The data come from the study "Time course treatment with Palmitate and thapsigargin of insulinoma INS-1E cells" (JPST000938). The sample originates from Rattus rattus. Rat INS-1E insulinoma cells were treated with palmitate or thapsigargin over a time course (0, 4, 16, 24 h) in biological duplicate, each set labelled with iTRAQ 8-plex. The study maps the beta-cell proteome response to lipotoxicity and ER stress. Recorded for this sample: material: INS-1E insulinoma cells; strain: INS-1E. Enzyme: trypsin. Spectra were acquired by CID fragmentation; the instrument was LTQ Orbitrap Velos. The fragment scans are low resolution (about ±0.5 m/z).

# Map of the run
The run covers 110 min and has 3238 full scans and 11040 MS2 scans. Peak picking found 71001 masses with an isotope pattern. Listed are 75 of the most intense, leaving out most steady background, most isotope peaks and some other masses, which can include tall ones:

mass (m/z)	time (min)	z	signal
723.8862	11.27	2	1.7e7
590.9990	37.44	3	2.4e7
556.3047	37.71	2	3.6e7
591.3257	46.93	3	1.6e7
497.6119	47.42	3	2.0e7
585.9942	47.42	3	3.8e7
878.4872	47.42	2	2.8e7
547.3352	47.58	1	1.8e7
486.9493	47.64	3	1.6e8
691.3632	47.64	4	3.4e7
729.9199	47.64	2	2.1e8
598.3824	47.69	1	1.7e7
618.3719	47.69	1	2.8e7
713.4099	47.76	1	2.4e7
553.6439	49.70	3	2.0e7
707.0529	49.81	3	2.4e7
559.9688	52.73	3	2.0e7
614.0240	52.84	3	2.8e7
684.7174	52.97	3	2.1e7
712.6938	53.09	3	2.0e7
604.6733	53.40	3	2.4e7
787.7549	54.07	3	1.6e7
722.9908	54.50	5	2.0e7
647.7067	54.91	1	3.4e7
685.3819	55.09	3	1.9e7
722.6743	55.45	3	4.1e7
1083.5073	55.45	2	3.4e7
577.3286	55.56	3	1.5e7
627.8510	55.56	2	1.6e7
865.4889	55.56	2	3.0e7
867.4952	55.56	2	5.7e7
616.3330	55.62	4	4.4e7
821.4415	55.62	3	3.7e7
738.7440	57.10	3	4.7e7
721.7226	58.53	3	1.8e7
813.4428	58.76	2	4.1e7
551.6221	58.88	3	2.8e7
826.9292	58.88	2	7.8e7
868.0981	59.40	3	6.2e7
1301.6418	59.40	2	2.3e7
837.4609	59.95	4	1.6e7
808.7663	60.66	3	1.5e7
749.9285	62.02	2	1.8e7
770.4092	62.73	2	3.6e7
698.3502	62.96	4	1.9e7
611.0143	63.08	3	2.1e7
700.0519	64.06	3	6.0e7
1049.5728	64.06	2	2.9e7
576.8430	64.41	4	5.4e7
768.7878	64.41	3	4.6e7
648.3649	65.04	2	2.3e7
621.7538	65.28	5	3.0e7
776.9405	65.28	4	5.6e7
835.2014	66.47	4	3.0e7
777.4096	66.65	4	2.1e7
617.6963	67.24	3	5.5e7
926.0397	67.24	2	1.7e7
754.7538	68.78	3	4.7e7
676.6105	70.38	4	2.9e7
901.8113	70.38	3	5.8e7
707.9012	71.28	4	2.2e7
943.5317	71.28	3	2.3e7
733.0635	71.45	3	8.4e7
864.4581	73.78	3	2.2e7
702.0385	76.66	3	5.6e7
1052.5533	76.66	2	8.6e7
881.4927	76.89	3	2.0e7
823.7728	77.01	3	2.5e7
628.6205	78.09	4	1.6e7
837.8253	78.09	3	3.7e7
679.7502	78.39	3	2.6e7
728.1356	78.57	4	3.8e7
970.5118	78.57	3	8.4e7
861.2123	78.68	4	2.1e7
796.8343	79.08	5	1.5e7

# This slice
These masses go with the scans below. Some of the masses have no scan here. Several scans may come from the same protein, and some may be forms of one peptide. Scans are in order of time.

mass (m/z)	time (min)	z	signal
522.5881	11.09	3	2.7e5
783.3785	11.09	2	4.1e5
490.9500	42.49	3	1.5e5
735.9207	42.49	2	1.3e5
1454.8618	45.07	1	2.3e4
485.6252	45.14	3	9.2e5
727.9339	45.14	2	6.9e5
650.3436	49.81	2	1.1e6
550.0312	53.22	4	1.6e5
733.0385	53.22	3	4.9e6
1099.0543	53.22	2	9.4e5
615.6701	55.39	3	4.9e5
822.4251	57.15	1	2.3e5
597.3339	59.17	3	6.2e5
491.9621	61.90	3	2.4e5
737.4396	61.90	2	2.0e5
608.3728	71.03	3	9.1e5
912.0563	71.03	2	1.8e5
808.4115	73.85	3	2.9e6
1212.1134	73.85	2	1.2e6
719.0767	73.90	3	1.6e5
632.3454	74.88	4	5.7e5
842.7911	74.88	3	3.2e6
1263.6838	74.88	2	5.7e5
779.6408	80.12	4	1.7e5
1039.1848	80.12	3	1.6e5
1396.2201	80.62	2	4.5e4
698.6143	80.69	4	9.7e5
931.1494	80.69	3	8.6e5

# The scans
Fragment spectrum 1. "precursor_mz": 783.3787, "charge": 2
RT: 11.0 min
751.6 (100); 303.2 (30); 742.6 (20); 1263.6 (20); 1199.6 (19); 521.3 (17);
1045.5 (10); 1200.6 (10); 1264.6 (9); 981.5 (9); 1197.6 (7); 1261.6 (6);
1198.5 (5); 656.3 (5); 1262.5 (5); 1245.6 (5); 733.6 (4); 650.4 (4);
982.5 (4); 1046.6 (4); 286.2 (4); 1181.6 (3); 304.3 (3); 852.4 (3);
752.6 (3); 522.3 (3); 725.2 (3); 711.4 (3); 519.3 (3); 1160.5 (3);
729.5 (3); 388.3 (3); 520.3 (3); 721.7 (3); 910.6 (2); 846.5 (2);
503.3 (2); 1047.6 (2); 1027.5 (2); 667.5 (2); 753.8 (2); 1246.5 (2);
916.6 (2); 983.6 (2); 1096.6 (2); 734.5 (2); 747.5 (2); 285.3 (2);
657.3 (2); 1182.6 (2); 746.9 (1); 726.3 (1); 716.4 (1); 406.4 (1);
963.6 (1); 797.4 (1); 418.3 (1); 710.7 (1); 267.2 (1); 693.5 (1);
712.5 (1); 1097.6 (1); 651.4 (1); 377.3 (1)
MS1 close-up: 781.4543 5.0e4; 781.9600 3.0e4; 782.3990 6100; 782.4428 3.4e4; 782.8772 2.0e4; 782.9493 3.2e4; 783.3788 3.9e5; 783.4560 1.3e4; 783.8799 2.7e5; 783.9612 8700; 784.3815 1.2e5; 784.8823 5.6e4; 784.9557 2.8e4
Hits:
* (itraq8)-TDEM(ox)LHTDQR	near certain, 99%
Source protein: AT-rich interaction domain 1A (Arid1a, D4A3E3, Rattus norvegicus)
Peak assignments: y_2-NH3 (286.2), y_2 (303.2), b_2-H2O (503.3), y_4 (519.3), b_2 (521.3), b_2 isotope (522.3), b_3 (650.4), b_3 isotope (651.4), y_5 (656.3), y_5 isotope (657.3), b_5 (910.6), y_7 (916.6), y_8-H2O (1027.5), y_8 (1045.5), y_8 isotope (1046.6), b_6 (1047.6), y_9 (1160.5), b_8-H2O (1245.6), b_8-H2O isotope (1246.5), b_8 (1263.6), b_8 isotope (1264.6)

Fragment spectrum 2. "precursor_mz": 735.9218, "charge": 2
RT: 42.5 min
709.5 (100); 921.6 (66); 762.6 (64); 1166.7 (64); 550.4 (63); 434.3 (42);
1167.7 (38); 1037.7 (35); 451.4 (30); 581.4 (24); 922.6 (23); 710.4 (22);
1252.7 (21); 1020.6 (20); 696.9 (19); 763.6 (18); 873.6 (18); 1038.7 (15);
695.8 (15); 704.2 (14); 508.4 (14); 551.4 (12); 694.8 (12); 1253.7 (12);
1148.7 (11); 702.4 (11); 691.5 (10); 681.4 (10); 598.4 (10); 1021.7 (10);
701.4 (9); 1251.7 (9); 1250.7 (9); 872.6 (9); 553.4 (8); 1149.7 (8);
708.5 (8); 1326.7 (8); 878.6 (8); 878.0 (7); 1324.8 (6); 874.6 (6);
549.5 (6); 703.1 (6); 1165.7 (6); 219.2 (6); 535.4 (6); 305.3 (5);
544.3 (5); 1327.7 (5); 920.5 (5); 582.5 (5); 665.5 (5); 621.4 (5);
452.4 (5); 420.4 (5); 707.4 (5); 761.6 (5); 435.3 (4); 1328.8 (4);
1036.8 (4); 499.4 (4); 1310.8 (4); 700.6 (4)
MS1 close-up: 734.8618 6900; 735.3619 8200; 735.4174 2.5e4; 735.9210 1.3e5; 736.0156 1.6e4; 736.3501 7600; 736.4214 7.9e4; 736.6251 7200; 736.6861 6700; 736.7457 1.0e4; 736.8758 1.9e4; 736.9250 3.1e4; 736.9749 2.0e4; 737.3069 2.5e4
Hits:
* (itraq8)-EFQPDVK(itraq8)	near certain, 99%
Source protein: E3 ubiquitin-protein ligase TTC3 (Ttc3, D3ZSP7, Rattus norvegicus)
Peak assignments: b_1 (434.3), b_1 isotope (435.3), y_1 (451.4), y_1 isotope (452.4), y_2 (550.4), y_2 isotope (551.4), a_2 (553.4), b_2 (581.4), b_2 isotope (582.5), y_3 (665.5), a_3 (681.4), b_3-H2O (691.5), b_3 (709.5), b_3 isotope (710.4), y_4 (762.6), y_4 isotope (763.6), y_5-H2O (872.6), y_5-NH3 (873.6), y_5-NH3 isotope (874.6), b_5 (921.6), b_5 isotope (922.6), b_6 (1020.6), b_6 isotope (1021.7), y_6 (1037.7), y_6 isotope (1038.7)

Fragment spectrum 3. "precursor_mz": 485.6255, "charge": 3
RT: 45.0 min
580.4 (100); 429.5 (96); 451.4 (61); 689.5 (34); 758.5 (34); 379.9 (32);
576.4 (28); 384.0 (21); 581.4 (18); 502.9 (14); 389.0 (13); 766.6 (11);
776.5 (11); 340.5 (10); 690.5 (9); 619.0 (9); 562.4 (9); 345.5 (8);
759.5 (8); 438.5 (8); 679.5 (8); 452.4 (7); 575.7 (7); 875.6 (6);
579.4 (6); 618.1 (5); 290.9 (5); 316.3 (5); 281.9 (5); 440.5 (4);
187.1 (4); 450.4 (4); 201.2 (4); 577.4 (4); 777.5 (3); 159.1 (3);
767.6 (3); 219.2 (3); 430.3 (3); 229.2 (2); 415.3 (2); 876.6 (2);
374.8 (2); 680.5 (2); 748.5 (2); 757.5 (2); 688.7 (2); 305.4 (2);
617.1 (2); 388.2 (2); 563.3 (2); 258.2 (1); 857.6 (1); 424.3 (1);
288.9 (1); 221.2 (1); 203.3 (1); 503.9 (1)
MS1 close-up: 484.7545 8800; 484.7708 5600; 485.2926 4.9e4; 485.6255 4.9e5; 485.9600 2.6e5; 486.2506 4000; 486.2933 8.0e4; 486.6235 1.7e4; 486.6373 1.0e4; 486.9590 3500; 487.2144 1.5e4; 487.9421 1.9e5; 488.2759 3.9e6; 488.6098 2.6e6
Hits:
* (itraq8)-GDVISVEK(itraq8)	near certain, 99%
Source protein: Integrin-linked kinase-associated serine/threonine phosphatase 2C (Ilkap, Q9Z1Z6, Rattus norvegicus)
Peak assignments: y_2^2+ (290.9), y_3^2+ (340.5), b_4^2+ (345.5), y_4-H2O^2+ (374.8), b_5-H2O^2+ (379.9), y_4^2+ (384.0), b_5^2+ (389.0), b_6-H2O^2+ (429.5), b_6^2+ (438.5), y_5^2+ (440.5), y_1 (451.4), y_1 isotope (452.4), b_7^2+ (502.9), y_2-H2O (562.4), y_2-H2O isotope (563.3), b_3 (576.4), b_3 isotope (577.4), y_2 (580.4), y_2 isotope (581.4), y_3 (679.5), y_3 isotope (680.5), b_4 (689.5), b_4 isotope (690.5), b_5-H2O (758.5), b_5-H2O isotope (759.5), y_4 (766.6), y_4 isotope (767.6), b_5 (776.5), b_5 isotope (777.5), b_6 (875.6), b_6 isotope (876.6)

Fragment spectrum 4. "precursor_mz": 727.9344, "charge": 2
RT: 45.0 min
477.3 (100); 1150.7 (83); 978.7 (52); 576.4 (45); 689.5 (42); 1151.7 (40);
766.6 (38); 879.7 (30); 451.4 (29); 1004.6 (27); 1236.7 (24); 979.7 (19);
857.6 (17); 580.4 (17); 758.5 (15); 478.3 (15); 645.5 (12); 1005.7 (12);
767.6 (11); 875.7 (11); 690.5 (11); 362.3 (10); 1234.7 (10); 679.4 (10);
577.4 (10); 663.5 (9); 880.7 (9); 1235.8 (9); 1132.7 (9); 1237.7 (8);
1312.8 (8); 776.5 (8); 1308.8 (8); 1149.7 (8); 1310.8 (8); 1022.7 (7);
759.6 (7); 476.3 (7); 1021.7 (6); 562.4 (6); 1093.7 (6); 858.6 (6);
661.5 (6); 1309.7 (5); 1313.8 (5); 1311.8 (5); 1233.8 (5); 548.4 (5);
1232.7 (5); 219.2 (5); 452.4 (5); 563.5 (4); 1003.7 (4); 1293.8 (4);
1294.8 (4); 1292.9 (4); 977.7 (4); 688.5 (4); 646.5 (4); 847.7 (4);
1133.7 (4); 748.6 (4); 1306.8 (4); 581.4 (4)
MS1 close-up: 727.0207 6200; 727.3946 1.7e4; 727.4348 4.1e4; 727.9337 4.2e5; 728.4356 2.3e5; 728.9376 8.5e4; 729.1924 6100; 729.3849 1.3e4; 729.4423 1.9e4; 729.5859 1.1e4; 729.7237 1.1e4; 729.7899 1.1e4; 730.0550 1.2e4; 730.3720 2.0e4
Same neutral mass as scan 3, at another charge and at about the same time. Shared peaks include that scan's b_3, b_4, b_5, b_6, y_1, y_2, y_3 and y_4.
Hits:
* (itraq8)-GDVISVEK(itraq8)	near certain, 99%
Source protein: Integrin-linked kinase-associated serine/threonine phosphatase 2C (Ilkap, Q9Z1Z6, Rattus norvegicus)
Peak assignments: b_1 (362.3), y_1 (451.4), y_1 isotope (452.4), b_2 (477.3), b_2 isotope (478.3), a_3 (548.4), y_2-H2O (562.4), b_3 (576.4), b_3 isotope (577.4), y_2 (580.4), y_2 isotope (581.4), y_3 (679.4), b_4 (689.5), b_4 isotope (690.5), b_5-H2O (758.5), b_5-H2O isotope (759.6), y_4 (766.6), y_4 isotope (767.6), b_5 (776.5), b_6-H2O (857.6), b_6 (875.7), y_5 (879.7), y_5 isotope (880.7), y_6 (978.7), y_6 isotope (979.7), b_7 (1004.6), b_7 isotope (1005.7), y_7 (1093.7)

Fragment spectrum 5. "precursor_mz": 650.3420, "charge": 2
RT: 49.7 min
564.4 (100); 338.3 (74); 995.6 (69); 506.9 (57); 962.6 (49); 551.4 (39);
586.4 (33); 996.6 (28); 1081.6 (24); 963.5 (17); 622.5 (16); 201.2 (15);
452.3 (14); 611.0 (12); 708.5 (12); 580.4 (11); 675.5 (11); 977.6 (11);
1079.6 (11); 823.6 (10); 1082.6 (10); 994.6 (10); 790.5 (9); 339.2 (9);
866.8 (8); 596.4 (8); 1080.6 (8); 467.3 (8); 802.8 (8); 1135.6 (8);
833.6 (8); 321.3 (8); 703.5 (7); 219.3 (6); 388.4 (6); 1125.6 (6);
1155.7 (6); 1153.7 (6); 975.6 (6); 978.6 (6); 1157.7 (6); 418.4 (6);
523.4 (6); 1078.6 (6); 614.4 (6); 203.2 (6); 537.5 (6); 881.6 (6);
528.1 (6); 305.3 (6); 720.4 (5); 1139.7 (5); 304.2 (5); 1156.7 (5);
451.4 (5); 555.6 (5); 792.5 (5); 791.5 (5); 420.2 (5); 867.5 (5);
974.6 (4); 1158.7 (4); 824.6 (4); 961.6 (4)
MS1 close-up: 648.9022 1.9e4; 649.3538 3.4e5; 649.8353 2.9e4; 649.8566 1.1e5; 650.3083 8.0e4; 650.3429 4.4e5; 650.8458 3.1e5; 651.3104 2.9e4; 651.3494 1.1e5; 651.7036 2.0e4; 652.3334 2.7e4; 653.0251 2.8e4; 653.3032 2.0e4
Hits: no confident match

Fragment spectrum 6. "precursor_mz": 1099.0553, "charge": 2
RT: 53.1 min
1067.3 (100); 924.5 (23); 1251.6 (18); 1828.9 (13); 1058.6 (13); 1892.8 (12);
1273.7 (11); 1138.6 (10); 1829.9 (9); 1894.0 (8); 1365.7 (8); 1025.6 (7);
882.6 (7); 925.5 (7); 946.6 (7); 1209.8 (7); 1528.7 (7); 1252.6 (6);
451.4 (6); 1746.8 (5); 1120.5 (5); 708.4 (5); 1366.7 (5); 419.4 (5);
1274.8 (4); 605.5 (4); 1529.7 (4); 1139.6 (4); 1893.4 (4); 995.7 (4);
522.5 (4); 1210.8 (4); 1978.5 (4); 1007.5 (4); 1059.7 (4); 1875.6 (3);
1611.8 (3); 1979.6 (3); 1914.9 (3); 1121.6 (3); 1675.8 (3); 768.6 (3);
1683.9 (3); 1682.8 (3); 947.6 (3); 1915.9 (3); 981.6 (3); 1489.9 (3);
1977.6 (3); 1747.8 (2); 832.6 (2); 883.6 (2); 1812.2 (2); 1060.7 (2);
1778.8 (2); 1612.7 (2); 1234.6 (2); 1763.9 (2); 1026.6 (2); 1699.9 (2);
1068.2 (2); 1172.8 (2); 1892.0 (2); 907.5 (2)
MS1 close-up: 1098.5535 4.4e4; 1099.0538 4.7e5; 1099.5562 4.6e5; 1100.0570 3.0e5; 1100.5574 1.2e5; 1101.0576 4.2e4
Hits:
* (itraq8)-NC(cam)ETDTLINYM(ox)AK(itraq8)	near certain, 99%
Source protein: SEC24 homolog C, COPII coat complex component (Sec24c, A0A0G2K626, Rattus norvegicus)
Peak assignments: b_1 (419.4), y_1 (451.4), y_2 (522.5), b_3 (708.4), y_4 (832.6), b_5-NH3 (907.5), b_5 (924.5), b_5 isotope (925.5), y_5 (946.6), y_5 isotope (947.6), b_6-H2O (1007.5), b_6 (1025.6), b_6 isotope (1026.6), b_7-H2O (1120.5), b_7 (1138.6), b_7 isotope (1139.6), y_7 (1172.8), b_8-NH3 (1234.6), b_8 (1251.6), b_8 isotope (1252.6), y_8 (1273.7), y_8 isotope (1274.8), b_9 (1365.7), b_9 isotope (1366.7), y_10 (1489.9), b_10 (1528.7), b_10 isotope (1529.7), b_11 (1675.8), b_12 (1746.8), b_12 isotope (1747.8), y_12 (1778.8)

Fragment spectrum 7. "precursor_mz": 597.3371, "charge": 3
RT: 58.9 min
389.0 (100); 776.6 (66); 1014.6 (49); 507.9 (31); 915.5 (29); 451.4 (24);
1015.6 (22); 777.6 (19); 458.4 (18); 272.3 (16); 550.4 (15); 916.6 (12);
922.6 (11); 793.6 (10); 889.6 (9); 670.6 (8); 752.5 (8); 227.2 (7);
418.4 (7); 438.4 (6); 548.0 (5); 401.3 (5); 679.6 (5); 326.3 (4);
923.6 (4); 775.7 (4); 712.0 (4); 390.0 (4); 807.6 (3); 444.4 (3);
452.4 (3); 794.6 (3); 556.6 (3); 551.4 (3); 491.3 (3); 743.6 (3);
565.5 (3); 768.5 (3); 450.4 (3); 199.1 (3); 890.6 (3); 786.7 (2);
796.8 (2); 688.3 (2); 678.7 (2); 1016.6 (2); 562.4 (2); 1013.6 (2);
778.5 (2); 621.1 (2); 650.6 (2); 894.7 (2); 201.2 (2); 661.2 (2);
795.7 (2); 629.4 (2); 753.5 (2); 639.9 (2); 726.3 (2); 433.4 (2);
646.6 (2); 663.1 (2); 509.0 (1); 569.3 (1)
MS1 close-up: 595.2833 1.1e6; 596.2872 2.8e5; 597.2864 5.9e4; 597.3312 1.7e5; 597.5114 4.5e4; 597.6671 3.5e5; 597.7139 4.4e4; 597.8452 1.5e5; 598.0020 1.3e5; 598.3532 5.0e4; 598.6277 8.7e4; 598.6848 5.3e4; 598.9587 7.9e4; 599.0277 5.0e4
Hits:
* (itraq8)-QGDFYVPEVK(itraq8)	near certain, 98%
Source protein: Testis expressed 264 (Tex264, A6I2V0, Rattus norvegicus)
Peak assignments: y_4^2+ (389.0), y_5^2+ (438.4), y_1 (451.4), y_1 isotope (452.4), b_5^2+ (458.4), b_6^2+ (507.9), y_2 (550.4), y_2 isotope (551.4), b_9^2+ or y_9-H2O^2+ (670.6), b_4 (752.5), b_4 isotope (753.5), y_4 (776.6), y_4 isotope (777.6), b_5 (915.5), b_5 isotope (916.6), b_6 (1014.6), b_6 isotope (1015.6)

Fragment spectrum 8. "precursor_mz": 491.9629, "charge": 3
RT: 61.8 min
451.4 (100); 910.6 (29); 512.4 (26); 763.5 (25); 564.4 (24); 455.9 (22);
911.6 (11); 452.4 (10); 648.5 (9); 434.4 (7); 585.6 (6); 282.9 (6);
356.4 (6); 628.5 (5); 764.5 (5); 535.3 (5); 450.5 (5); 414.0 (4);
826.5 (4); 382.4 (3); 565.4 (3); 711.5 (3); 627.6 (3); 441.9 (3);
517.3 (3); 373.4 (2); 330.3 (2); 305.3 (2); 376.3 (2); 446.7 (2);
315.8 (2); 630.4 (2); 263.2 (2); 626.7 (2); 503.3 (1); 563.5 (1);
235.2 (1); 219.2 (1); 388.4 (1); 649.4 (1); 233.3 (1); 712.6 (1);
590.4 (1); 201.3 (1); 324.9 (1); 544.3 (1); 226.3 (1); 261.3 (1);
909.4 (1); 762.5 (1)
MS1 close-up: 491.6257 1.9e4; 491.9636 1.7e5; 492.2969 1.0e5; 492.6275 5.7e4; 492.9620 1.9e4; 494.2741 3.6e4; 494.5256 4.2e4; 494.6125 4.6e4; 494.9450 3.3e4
Hits:
* (itraq8)-ETIDFLK(itraq8)	near certain, 99%
Source protein: Neuron navigator 1 (Nav1, D4A5I4, Rattus norvegicus)
Peak assignments: y_2^2+ (282.9), y_3^2+ (356.4), b_4-H2O^2+ (373.4), b_4^2+ (382.4), y_4^2+ (414.0), y_1 (451.4), y_1 isotope (452.4), b_5^2+ (455.9), b_2-H2O (517.3), b_2 (535.3), y_2 (564.4), y_2 isotope (565.4), b_3 (648.5), b_3 isotope (649.4), y_3 (711.5), y_3 isotope (712.6), b_4 (763.5), b_4 isotope (764.5), y_4 (826.5), b_5 (910.6), b_5 isotope (911.6)

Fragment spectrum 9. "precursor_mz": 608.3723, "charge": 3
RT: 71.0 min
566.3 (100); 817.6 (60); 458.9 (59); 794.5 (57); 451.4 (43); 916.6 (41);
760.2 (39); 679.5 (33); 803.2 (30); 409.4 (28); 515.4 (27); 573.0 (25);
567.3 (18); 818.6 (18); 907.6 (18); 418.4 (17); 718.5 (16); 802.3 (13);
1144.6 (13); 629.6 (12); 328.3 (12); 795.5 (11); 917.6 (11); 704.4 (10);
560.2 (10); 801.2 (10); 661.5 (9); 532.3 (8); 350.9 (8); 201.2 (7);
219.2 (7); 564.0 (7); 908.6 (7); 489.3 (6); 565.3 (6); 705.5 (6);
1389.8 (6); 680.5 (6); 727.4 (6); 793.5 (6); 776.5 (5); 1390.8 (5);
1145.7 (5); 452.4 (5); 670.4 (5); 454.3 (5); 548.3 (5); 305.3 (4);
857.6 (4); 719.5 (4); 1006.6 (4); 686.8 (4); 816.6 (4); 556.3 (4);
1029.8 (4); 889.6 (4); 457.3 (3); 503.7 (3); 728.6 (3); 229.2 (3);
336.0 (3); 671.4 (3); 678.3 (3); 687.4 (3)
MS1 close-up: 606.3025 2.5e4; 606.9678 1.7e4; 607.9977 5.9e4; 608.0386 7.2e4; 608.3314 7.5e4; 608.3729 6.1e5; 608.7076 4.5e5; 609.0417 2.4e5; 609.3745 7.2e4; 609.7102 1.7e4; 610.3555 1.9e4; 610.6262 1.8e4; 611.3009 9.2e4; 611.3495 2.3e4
Hits:
* (itraq8)-IAATGVVLDLDK(itraq8)	near certain, 99%
Source protein: BMS1 ribosome biogenesis factor (Bms1, A0A096MJ94, Rattus norvegicus)
Peak assignments: b_6^2+ (409.4), b_1 (418.4), y_1 (451.4), y_1 isotope (452.4), b_7^2+ (458.9), b_2 (489.3), b_8^2+ (515.4), y_2-H2O (548.3), b_9-H2O^2+ (564.0), y_2 (566.3), y_2 isotope (567.3), b_9^2+ or y_8-H2O^2+ (573.0), b_10^2+ (629.6), b_4 (661.5), y_3 (679.5), y_3 isotope (680.5), b_5 (718.5), b_5 isotope (719.5), y_4-H2O (776.5), y_4 (794.5), y_4 isotope (795.5), b_6 (817.6), b_6 isotope (818.6), y_5-H2O (889.6), y_5 (907.6), y_5 isotope (908.6), b_7 (916.6), b_7 isotope (917.6), y_6 (1006.6), b_8 (1029.8), b_9 (1144.6)

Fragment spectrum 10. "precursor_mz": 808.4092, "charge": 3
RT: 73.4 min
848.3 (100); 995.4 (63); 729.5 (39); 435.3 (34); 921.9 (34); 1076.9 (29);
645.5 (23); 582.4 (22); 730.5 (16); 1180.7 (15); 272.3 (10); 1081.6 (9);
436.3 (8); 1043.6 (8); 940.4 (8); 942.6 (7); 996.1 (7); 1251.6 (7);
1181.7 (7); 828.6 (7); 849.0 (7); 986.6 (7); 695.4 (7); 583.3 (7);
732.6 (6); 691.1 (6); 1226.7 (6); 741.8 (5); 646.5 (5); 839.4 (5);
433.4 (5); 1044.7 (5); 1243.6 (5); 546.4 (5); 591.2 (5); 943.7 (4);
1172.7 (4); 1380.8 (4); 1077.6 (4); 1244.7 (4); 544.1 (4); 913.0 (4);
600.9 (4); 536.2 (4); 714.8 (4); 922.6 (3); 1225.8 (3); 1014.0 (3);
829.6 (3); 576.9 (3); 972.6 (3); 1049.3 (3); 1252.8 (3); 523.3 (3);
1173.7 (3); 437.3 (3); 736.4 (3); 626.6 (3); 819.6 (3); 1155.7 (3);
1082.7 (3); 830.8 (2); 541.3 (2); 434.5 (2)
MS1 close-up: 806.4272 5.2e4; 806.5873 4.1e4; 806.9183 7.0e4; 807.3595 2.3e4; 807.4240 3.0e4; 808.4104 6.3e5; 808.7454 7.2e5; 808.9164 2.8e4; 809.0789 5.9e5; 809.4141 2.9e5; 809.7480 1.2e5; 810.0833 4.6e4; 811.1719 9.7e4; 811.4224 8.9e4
Hits:
* (itraq8)-QLVSSM(ox)DVAETNVFFYPR	near certain, 99%
Source protein: SEC24 homolog C, COPII coat complex component (Sec24c, A0A0G2K626, Rattus norvegicus)
Peak assignments: y_2 (272.3), b_1 (433.4), y_3 (435.3), y_3 isotope (436.3), b_2 (546.4), y_4 (582.4), y_4 isotope (583.3), b_3 (645.5), b_3 isotope (646.5), b_10^2+ (691.1), y_5 (729.5), y_5 isotope (730.5), b_5 (819.6), y_6 (828.6), y_6 isotope (829.6), b_13^2+ (848.3), b_14^2+ (921.9), y_7 (942.6), y_7 isotope (943.7), b_15^2+ (995.4), y_8 (1043.6), y_8 isotope (1044.7), b_16^2+ (1076.9), b_7 (1081.6), b_7 isotope (1082.7), y_9-NH3 (1155.7), y_9 (1172.7), y_9 isotope (1173.7), b_8 (1180.7), b_8 isotope (1181.7), y_10 (1243.6), y_10 isotope (1244.7), b_10 (1380.8)

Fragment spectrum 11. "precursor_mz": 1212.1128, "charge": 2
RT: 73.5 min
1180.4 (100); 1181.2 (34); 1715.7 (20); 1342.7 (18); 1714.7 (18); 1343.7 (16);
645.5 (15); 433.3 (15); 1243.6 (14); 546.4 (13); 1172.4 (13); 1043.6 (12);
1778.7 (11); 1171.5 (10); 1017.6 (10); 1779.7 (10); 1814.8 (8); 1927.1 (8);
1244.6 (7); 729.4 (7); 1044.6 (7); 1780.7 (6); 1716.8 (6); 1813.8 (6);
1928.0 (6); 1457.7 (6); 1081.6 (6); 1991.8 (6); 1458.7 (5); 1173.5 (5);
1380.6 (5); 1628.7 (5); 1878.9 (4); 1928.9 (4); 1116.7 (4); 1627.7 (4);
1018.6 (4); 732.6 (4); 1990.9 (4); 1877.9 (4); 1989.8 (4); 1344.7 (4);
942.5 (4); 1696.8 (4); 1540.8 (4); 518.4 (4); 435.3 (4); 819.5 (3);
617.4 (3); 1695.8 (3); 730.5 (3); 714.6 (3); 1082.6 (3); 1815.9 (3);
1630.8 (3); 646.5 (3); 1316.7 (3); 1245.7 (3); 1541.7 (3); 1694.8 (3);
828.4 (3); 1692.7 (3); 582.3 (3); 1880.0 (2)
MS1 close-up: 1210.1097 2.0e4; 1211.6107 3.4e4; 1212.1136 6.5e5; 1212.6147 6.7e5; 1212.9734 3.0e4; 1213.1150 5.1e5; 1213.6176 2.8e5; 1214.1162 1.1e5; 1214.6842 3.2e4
Same neutral mass as scan 10, in a different charge state and at about the same time. The peaks in common include scan 10's b_10, y_3, y_4, y_6, y_7, y_8, y_9 and y_10.
Hits:
* (itraq8)-QLVSSM(ox)DVAETNVFFYPR	near certain, 99%
Source protein: SEC24 homolog C, COPII coat complex component (Sec24c, A0A0G2K626, Rattus norvegicus)
Peak assignments: b_1 (433.3), y_3 (435.3), a_2 (518.4), b_2 (546.4), y_4 (582.3), a_3 (617.4), b_3 (645.5), b_3 isotope (646.5), b_4-H2O (714.6), b_5 (819.5), y_6 (828.4), y_7 (942.5), y_8 (1043.6), y_8 isotope (1044.6), b_7 (1081.6), b_7 isotope (1082.6), y_9 (1172.4), y_9 isotope (1173.5), b_8 (1180.4), y_10 (1243.6), y_10 isotope (1244.6), y_11 (1342.7), y_11 isotope (1343.7), b_10 (1380.6), y_12 (1457.7), y_12 isotope (1458.7), b_13 (1694.8), b_13 isotope (1695.8), y_15 (1778.7), y_15 isotope (1779.7), a_14 (1813.8), y_16 (1877.9), y_16 isotope (1878.9)

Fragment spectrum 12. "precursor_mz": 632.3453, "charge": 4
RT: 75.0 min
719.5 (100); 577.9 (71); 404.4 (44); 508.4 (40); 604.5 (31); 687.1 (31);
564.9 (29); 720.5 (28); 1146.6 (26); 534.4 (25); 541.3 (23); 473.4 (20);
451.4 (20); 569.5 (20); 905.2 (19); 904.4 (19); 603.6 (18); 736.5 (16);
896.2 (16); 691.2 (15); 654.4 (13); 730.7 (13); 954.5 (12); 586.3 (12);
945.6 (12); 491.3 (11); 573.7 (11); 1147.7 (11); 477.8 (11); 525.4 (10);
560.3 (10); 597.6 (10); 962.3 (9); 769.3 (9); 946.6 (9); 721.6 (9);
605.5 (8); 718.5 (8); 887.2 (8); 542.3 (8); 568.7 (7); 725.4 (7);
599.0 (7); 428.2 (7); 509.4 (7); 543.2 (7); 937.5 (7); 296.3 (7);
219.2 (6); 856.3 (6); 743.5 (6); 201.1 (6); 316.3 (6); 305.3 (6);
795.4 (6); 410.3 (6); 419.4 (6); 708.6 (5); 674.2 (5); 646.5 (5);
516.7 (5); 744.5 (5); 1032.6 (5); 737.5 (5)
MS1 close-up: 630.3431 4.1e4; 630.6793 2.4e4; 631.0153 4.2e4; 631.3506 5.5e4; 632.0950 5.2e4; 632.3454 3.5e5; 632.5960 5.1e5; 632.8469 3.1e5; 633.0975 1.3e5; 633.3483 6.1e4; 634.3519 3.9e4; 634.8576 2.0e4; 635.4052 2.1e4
Hits:
* (itraq8)-VSIDPESNIISIW(diox)NNGK(itraq8)	very likely, 90%
Source protein: DNA topoisomerase 2 (Top2b, A0A8I5Y7L4, Rattus norvegicus)
Peak assignments: b_1 (404.4), y_1 (451.4), b_2-H2O or b_6^2+ (473.4), y_5^2+ (477.8), b_2 (491.3), y_2 (508.4), y_2 isotope (509.4), y_6^2+ (534.4), b_8-H2O^2+ (564.9), b_8^2+ (573.7), y_7^2+ (577.9), b_3 (604.5), b_3 isotope (605.5), b_10^2+ (687.1), y_9^2+ (691.2), y_4-H2O (718.5), b_4 (719.5), b_4 isotope (720.5), b_11^2+ (730.7), y_4 (736.5), y_4 isotope (737.5), b_13^2+ (896.2), y_13^2+ (904.4), y_5-NH3 (937.5), b_6 (945.6), b_6 isotope (946.6), y_5 (954.5), y_14^2+ (962.3), b_7 (1032.6), b_8 (1146.6), b_8 isotope (1147.7)

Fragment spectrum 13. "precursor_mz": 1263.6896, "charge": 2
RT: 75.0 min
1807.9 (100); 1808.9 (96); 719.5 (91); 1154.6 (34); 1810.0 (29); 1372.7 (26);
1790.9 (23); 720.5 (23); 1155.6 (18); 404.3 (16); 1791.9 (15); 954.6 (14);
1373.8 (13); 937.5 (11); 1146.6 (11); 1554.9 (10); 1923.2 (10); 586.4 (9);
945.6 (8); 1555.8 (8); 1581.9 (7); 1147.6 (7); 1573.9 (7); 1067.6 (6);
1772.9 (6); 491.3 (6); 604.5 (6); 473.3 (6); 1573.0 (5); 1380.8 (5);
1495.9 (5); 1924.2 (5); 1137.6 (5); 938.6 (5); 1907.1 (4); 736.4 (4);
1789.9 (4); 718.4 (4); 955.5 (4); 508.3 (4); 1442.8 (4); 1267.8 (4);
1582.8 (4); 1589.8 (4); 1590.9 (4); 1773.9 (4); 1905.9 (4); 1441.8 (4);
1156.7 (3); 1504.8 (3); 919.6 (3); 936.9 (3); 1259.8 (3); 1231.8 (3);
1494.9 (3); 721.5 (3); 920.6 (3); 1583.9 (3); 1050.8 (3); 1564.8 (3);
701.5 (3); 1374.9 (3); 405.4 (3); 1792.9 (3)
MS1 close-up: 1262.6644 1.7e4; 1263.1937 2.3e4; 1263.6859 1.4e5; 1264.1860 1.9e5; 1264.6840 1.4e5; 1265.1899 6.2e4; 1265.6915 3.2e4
The same neutral mass as scan 12, in a different charge state and at about the same time. Shared peaks include scan 12's b_1, b_4, b_6, b_8, y_2, y_4 and y_5.
Hits:
* (itraq8)-VSIDPESNIISIW(diox)NNGK(itraq8)	very likely, 90%
Source protein: DNA topoisomerase 2 (Top2b, A0A8I5Y7L4, Rattus norvegicus)
Peak assignments: b_1 (404.3), b_1 isotope (405.4), b_2-H2O (473.3), y_2 (508.3), b_3-H2O (586.4), b_4-H2O (701.5), y_4-H2O (718.4), b_4 (719.5), b_4 isotope (720.5), y_4 (736.4), y_5-NH3 (937.5), y_5-NH3 isotope (938.6), b_6 (945.6), y_5 (954.6), y_5 isotope (955.5), y_6 (1067.6), y_7-NH3 (1137.6), b_8 (1146.6), b_8 isotope (1147.6), y_7 (1154.6), y_7 isotope (1155.6), a_9 (1231.8), b_9 (1259.8), y_8 (1267.8), b_10 (1372.7), b_10 isotope (1373.8), y_9 (1380.8), b_11-H2O (1441.8), b_11-NH3 (1442.8), y_10 (1494.9), b_12-H2O (1554.9), y_11-NH3 (1564.8), b_12 (1573.0), y_11 (1581.9), y_11 isotope (1582.8), b_13-H2O (1772.9), y_13-H2O (1789.9), b_13 (1790.9), b_13 isotope (1791.9), y_13 (1807.9), y_13 isotope (1808.9), y_14-NH3 (1905.9), y_14-NH3 isotope (1907.1), y_14 (1923.2), y_14 isotope (1924.2)

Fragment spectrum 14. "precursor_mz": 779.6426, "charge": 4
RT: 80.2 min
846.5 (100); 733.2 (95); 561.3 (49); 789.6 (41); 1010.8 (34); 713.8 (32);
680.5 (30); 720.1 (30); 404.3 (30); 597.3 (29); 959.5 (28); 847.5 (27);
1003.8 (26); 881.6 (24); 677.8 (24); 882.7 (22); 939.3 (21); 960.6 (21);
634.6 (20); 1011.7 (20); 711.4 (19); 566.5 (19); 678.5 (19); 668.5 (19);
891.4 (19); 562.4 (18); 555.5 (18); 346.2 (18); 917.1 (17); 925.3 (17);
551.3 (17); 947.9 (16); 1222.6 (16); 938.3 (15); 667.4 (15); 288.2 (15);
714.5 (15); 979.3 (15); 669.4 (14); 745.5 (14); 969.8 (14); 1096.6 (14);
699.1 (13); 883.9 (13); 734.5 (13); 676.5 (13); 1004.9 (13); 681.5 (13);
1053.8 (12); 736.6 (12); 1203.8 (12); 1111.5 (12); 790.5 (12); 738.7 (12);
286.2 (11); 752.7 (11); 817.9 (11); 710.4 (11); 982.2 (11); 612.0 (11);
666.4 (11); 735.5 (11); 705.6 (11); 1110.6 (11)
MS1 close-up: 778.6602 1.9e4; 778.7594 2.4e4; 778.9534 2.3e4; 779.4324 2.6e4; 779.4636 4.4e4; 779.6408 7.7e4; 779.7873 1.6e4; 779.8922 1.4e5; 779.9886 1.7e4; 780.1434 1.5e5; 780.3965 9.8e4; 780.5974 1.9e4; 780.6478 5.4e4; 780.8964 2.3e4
Hits:
* (itraq8)-GAGTDENC(cam)LIEILASRTNGEIFQM(ox)R	near certain, 99%
Source protein: Annexin A10 (Anxa10, A0ABK0L9T9, Rattus norvegicus)
Peak assignments: y_4 (597.3), y_5 (710.4), y_12^2+ (713.8), b_11^2+ (733.2), b_12^2+ (789.6), b_14^2+ (881.6), b_15^2+ (925.3), y_8 (1010.8), y_8 isotope (1011.7), b_17^2+ (1053.8), b_18^2+ (1110.6), y_9 (1111.5), b_20^2+ (1203.8), b_9 (1222.6)

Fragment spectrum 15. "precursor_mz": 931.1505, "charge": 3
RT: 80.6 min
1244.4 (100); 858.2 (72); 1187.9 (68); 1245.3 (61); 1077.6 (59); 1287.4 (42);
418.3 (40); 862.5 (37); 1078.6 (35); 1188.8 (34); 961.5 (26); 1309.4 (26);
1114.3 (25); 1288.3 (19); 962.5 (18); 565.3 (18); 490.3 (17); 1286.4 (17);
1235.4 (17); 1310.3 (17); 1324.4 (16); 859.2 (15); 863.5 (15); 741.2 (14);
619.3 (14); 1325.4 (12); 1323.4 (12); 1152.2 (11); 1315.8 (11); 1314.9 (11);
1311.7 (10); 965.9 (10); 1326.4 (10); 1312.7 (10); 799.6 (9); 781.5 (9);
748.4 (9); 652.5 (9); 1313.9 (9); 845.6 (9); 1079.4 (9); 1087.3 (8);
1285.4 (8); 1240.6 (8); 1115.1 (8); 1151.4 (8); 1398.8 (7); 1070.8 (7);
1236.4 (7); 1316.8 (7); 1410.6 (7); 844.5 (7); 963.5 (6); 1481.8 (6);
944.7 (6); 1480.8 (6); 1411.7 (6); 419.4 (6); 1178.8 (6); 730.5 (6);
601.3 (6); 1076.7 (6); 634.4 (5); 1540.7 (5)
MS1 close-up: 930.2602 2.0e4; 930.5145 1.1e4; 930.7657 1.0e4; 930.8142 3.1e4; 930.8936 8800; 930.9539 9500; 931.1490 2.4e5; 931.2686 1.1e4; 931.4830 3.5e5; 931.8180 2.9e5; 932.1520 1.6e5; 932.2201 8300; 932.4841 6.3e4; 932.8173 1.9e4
Hits:
* (itraq8)-LFSFYDYASK(itraq8)VNEESLDR	near certain, 99%
Source protein: Abraxas 2, BRISC complex subunit (Abraxas2, D4A415, Rattus norvegicus)
Peak assignments: b_1 (418.3), b_1 isotope (419.4), y_4 (490.3), b_2 (565.3), y_5-H2O (601.3), y_5 (619.3), b_3-H2O (634.4), b_3 (652.5), y_6-H2O (730.5), y_10^2+ (741.2), y_6 (748.4), b_4-H2O (781.5), b_4 (799.6), y_7-H2O (844.5), y_12^2+ (858.2), y_7 (862.5), y_7 isotope (863.5), b_5-H2O (944.7), y_8 (961.5), b_11^2+ (965.9), y_15^2+ (1070.8), b_6 (1077.6), b_6 isotope (1078.6), b_13^2+ (1087.3), y_16^2+ (1114.3), y_17-H2O^2+ (1178.8), y_17^2+ (1187.9), b_7 (1240.6), b_17^2+ (1309.4), b_8 (1311.7), b_8 isotope (1312.7), b_9 (1398.8), y_10 (1480.8), y_10 isotope (1481.8)

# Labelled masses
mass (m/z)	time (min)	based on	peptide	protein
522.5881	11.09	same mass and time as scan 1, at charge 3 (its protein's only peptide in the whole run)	(itraq8)-TDEM(ox)LHTDQR	Arid1a (rests on one peptide)
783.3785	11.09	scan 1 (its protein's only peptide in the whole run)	(itraq8)-TDEM(ox)LHTDQR	Arid1a (rests on one peptide)
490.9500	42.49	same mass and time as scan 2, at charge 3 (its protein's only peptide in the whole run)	(itraq8)-EFQPDVK(itraq8)	Ttc3 (rests on one peptide)
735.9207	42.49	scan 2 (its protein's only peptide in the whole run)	(itraq8)-EFQPDVK(itraq8)	Ttc3 (rests on one peptide)
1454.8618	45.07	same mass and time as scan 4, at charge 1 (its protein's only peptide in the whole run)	(itraq8)-GDVISVEK(itraq8)	Ilkap (rests on one peptide)
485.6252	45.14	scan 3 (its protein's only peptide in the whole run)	(itraq8)-GDVISVEK(itraq8)	Ilkap (rests on one peptide)
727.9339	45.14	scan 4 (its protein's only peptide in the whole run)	(itraq8)-GDVISVEK(itraq8)	Ilkap (rests on one peptide)
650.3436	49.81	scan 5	unknown	-
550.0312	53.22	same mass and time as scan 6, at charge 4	(itraq8)-NC(cam)ETDTLINYM(ox)AK(itraq8)	Sec24c
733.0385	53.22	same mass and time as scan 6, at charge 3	(itraq8)-NC(cam)ETDTLINYM(ox)AK(itraq8)	Sec24c
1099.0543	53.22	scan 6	(itraq8)-NC(cam)ETDTLINYM(ox)AK(itraq8)	Sec24c
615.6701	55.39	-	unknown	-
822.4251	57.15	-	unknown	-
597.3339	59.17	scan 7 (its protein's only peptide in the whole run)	(itraq8)-QGDFYVPEVK(itraq8)	Tex264 (rests on one peptide)
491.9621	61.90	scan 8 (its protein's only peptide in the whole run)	(itraq8)-ETIDFLK(itraq8)	Nav1 (rests on one peptide)
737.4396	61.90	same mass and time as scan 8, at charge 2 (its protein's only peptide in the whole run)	(itraq8)-ETIDFLK(itraq8)	Nav1 (rests on one peptide)
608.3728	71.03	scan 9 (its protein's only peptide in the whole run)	(itraq8)-IAATGVVLDLDK(itraq8)	Bms1 (rests on one peptide)
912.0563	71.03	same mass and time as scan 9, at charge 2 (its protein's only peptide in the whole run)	(itraq8)-IAATGVVLDLDK(itraq8)	Bms1 (rests on one peptide)
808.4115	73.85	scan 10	(itraq8)-QLVSSM(ox)DVAETNVFFYPR	Sec24c
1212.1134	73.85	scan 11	(itraq8)-QLVSSM(ox)DVAETNVFFYPR	Sec24c
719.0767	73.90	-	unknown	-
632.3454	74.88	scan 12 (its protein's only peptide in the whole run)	(itraq8)-VSIDPESNIISIW(diox)NNGK(itraq8)	Top2b (rests on one peptide)
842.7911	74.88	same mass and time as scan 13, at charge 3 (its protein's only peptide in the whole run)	(itraq8)-VSIDPESNIISIW(diox)NNGK(itraq8)	Top2b (rests on one peptide)
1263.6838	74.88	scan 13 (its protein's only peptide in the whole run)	(itraq8)-VSIDPESNIISIW(diox)NNGK(itraq8)	Top2b (rests on one peptide)
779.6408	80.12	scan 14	(itraq8)-GAGTDENC(cam)LIEILASRTNGEIFQM(ox)R	Anxa10
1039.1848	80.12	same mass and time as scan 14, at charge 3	(itraq8)-GAGTDENC(cam)LIEILASRTNGEIFQM(ox)R	Anxa10
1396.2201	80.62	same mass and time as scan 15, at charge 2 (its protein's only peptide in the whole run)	(itraq8)-LFSFYDYASK(itraq8)VNEESLDR	Abraxas2 (rests on one peptide)
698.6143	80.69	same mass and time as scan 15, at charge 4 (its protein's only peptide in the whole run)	(itraq8)-LFSFYDYASK(itraq8)VNEESLDR	Abraxas2 (rests on one peptide)
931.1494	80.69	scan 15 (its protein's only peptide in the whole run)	(itraq8)-LFSFYDYASK(itraq8)VNEESLDR	Abraxas2 (rests on one peptide)

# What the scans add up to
- Scans 6, 10 and 11: 2 peptides of SEC24 homolog C, COPII coat complex component (Sec24c, A0A0G2K626, Rattus norvegicus). These scans cover residues 865-877 and 957-974 of its 1118 residues.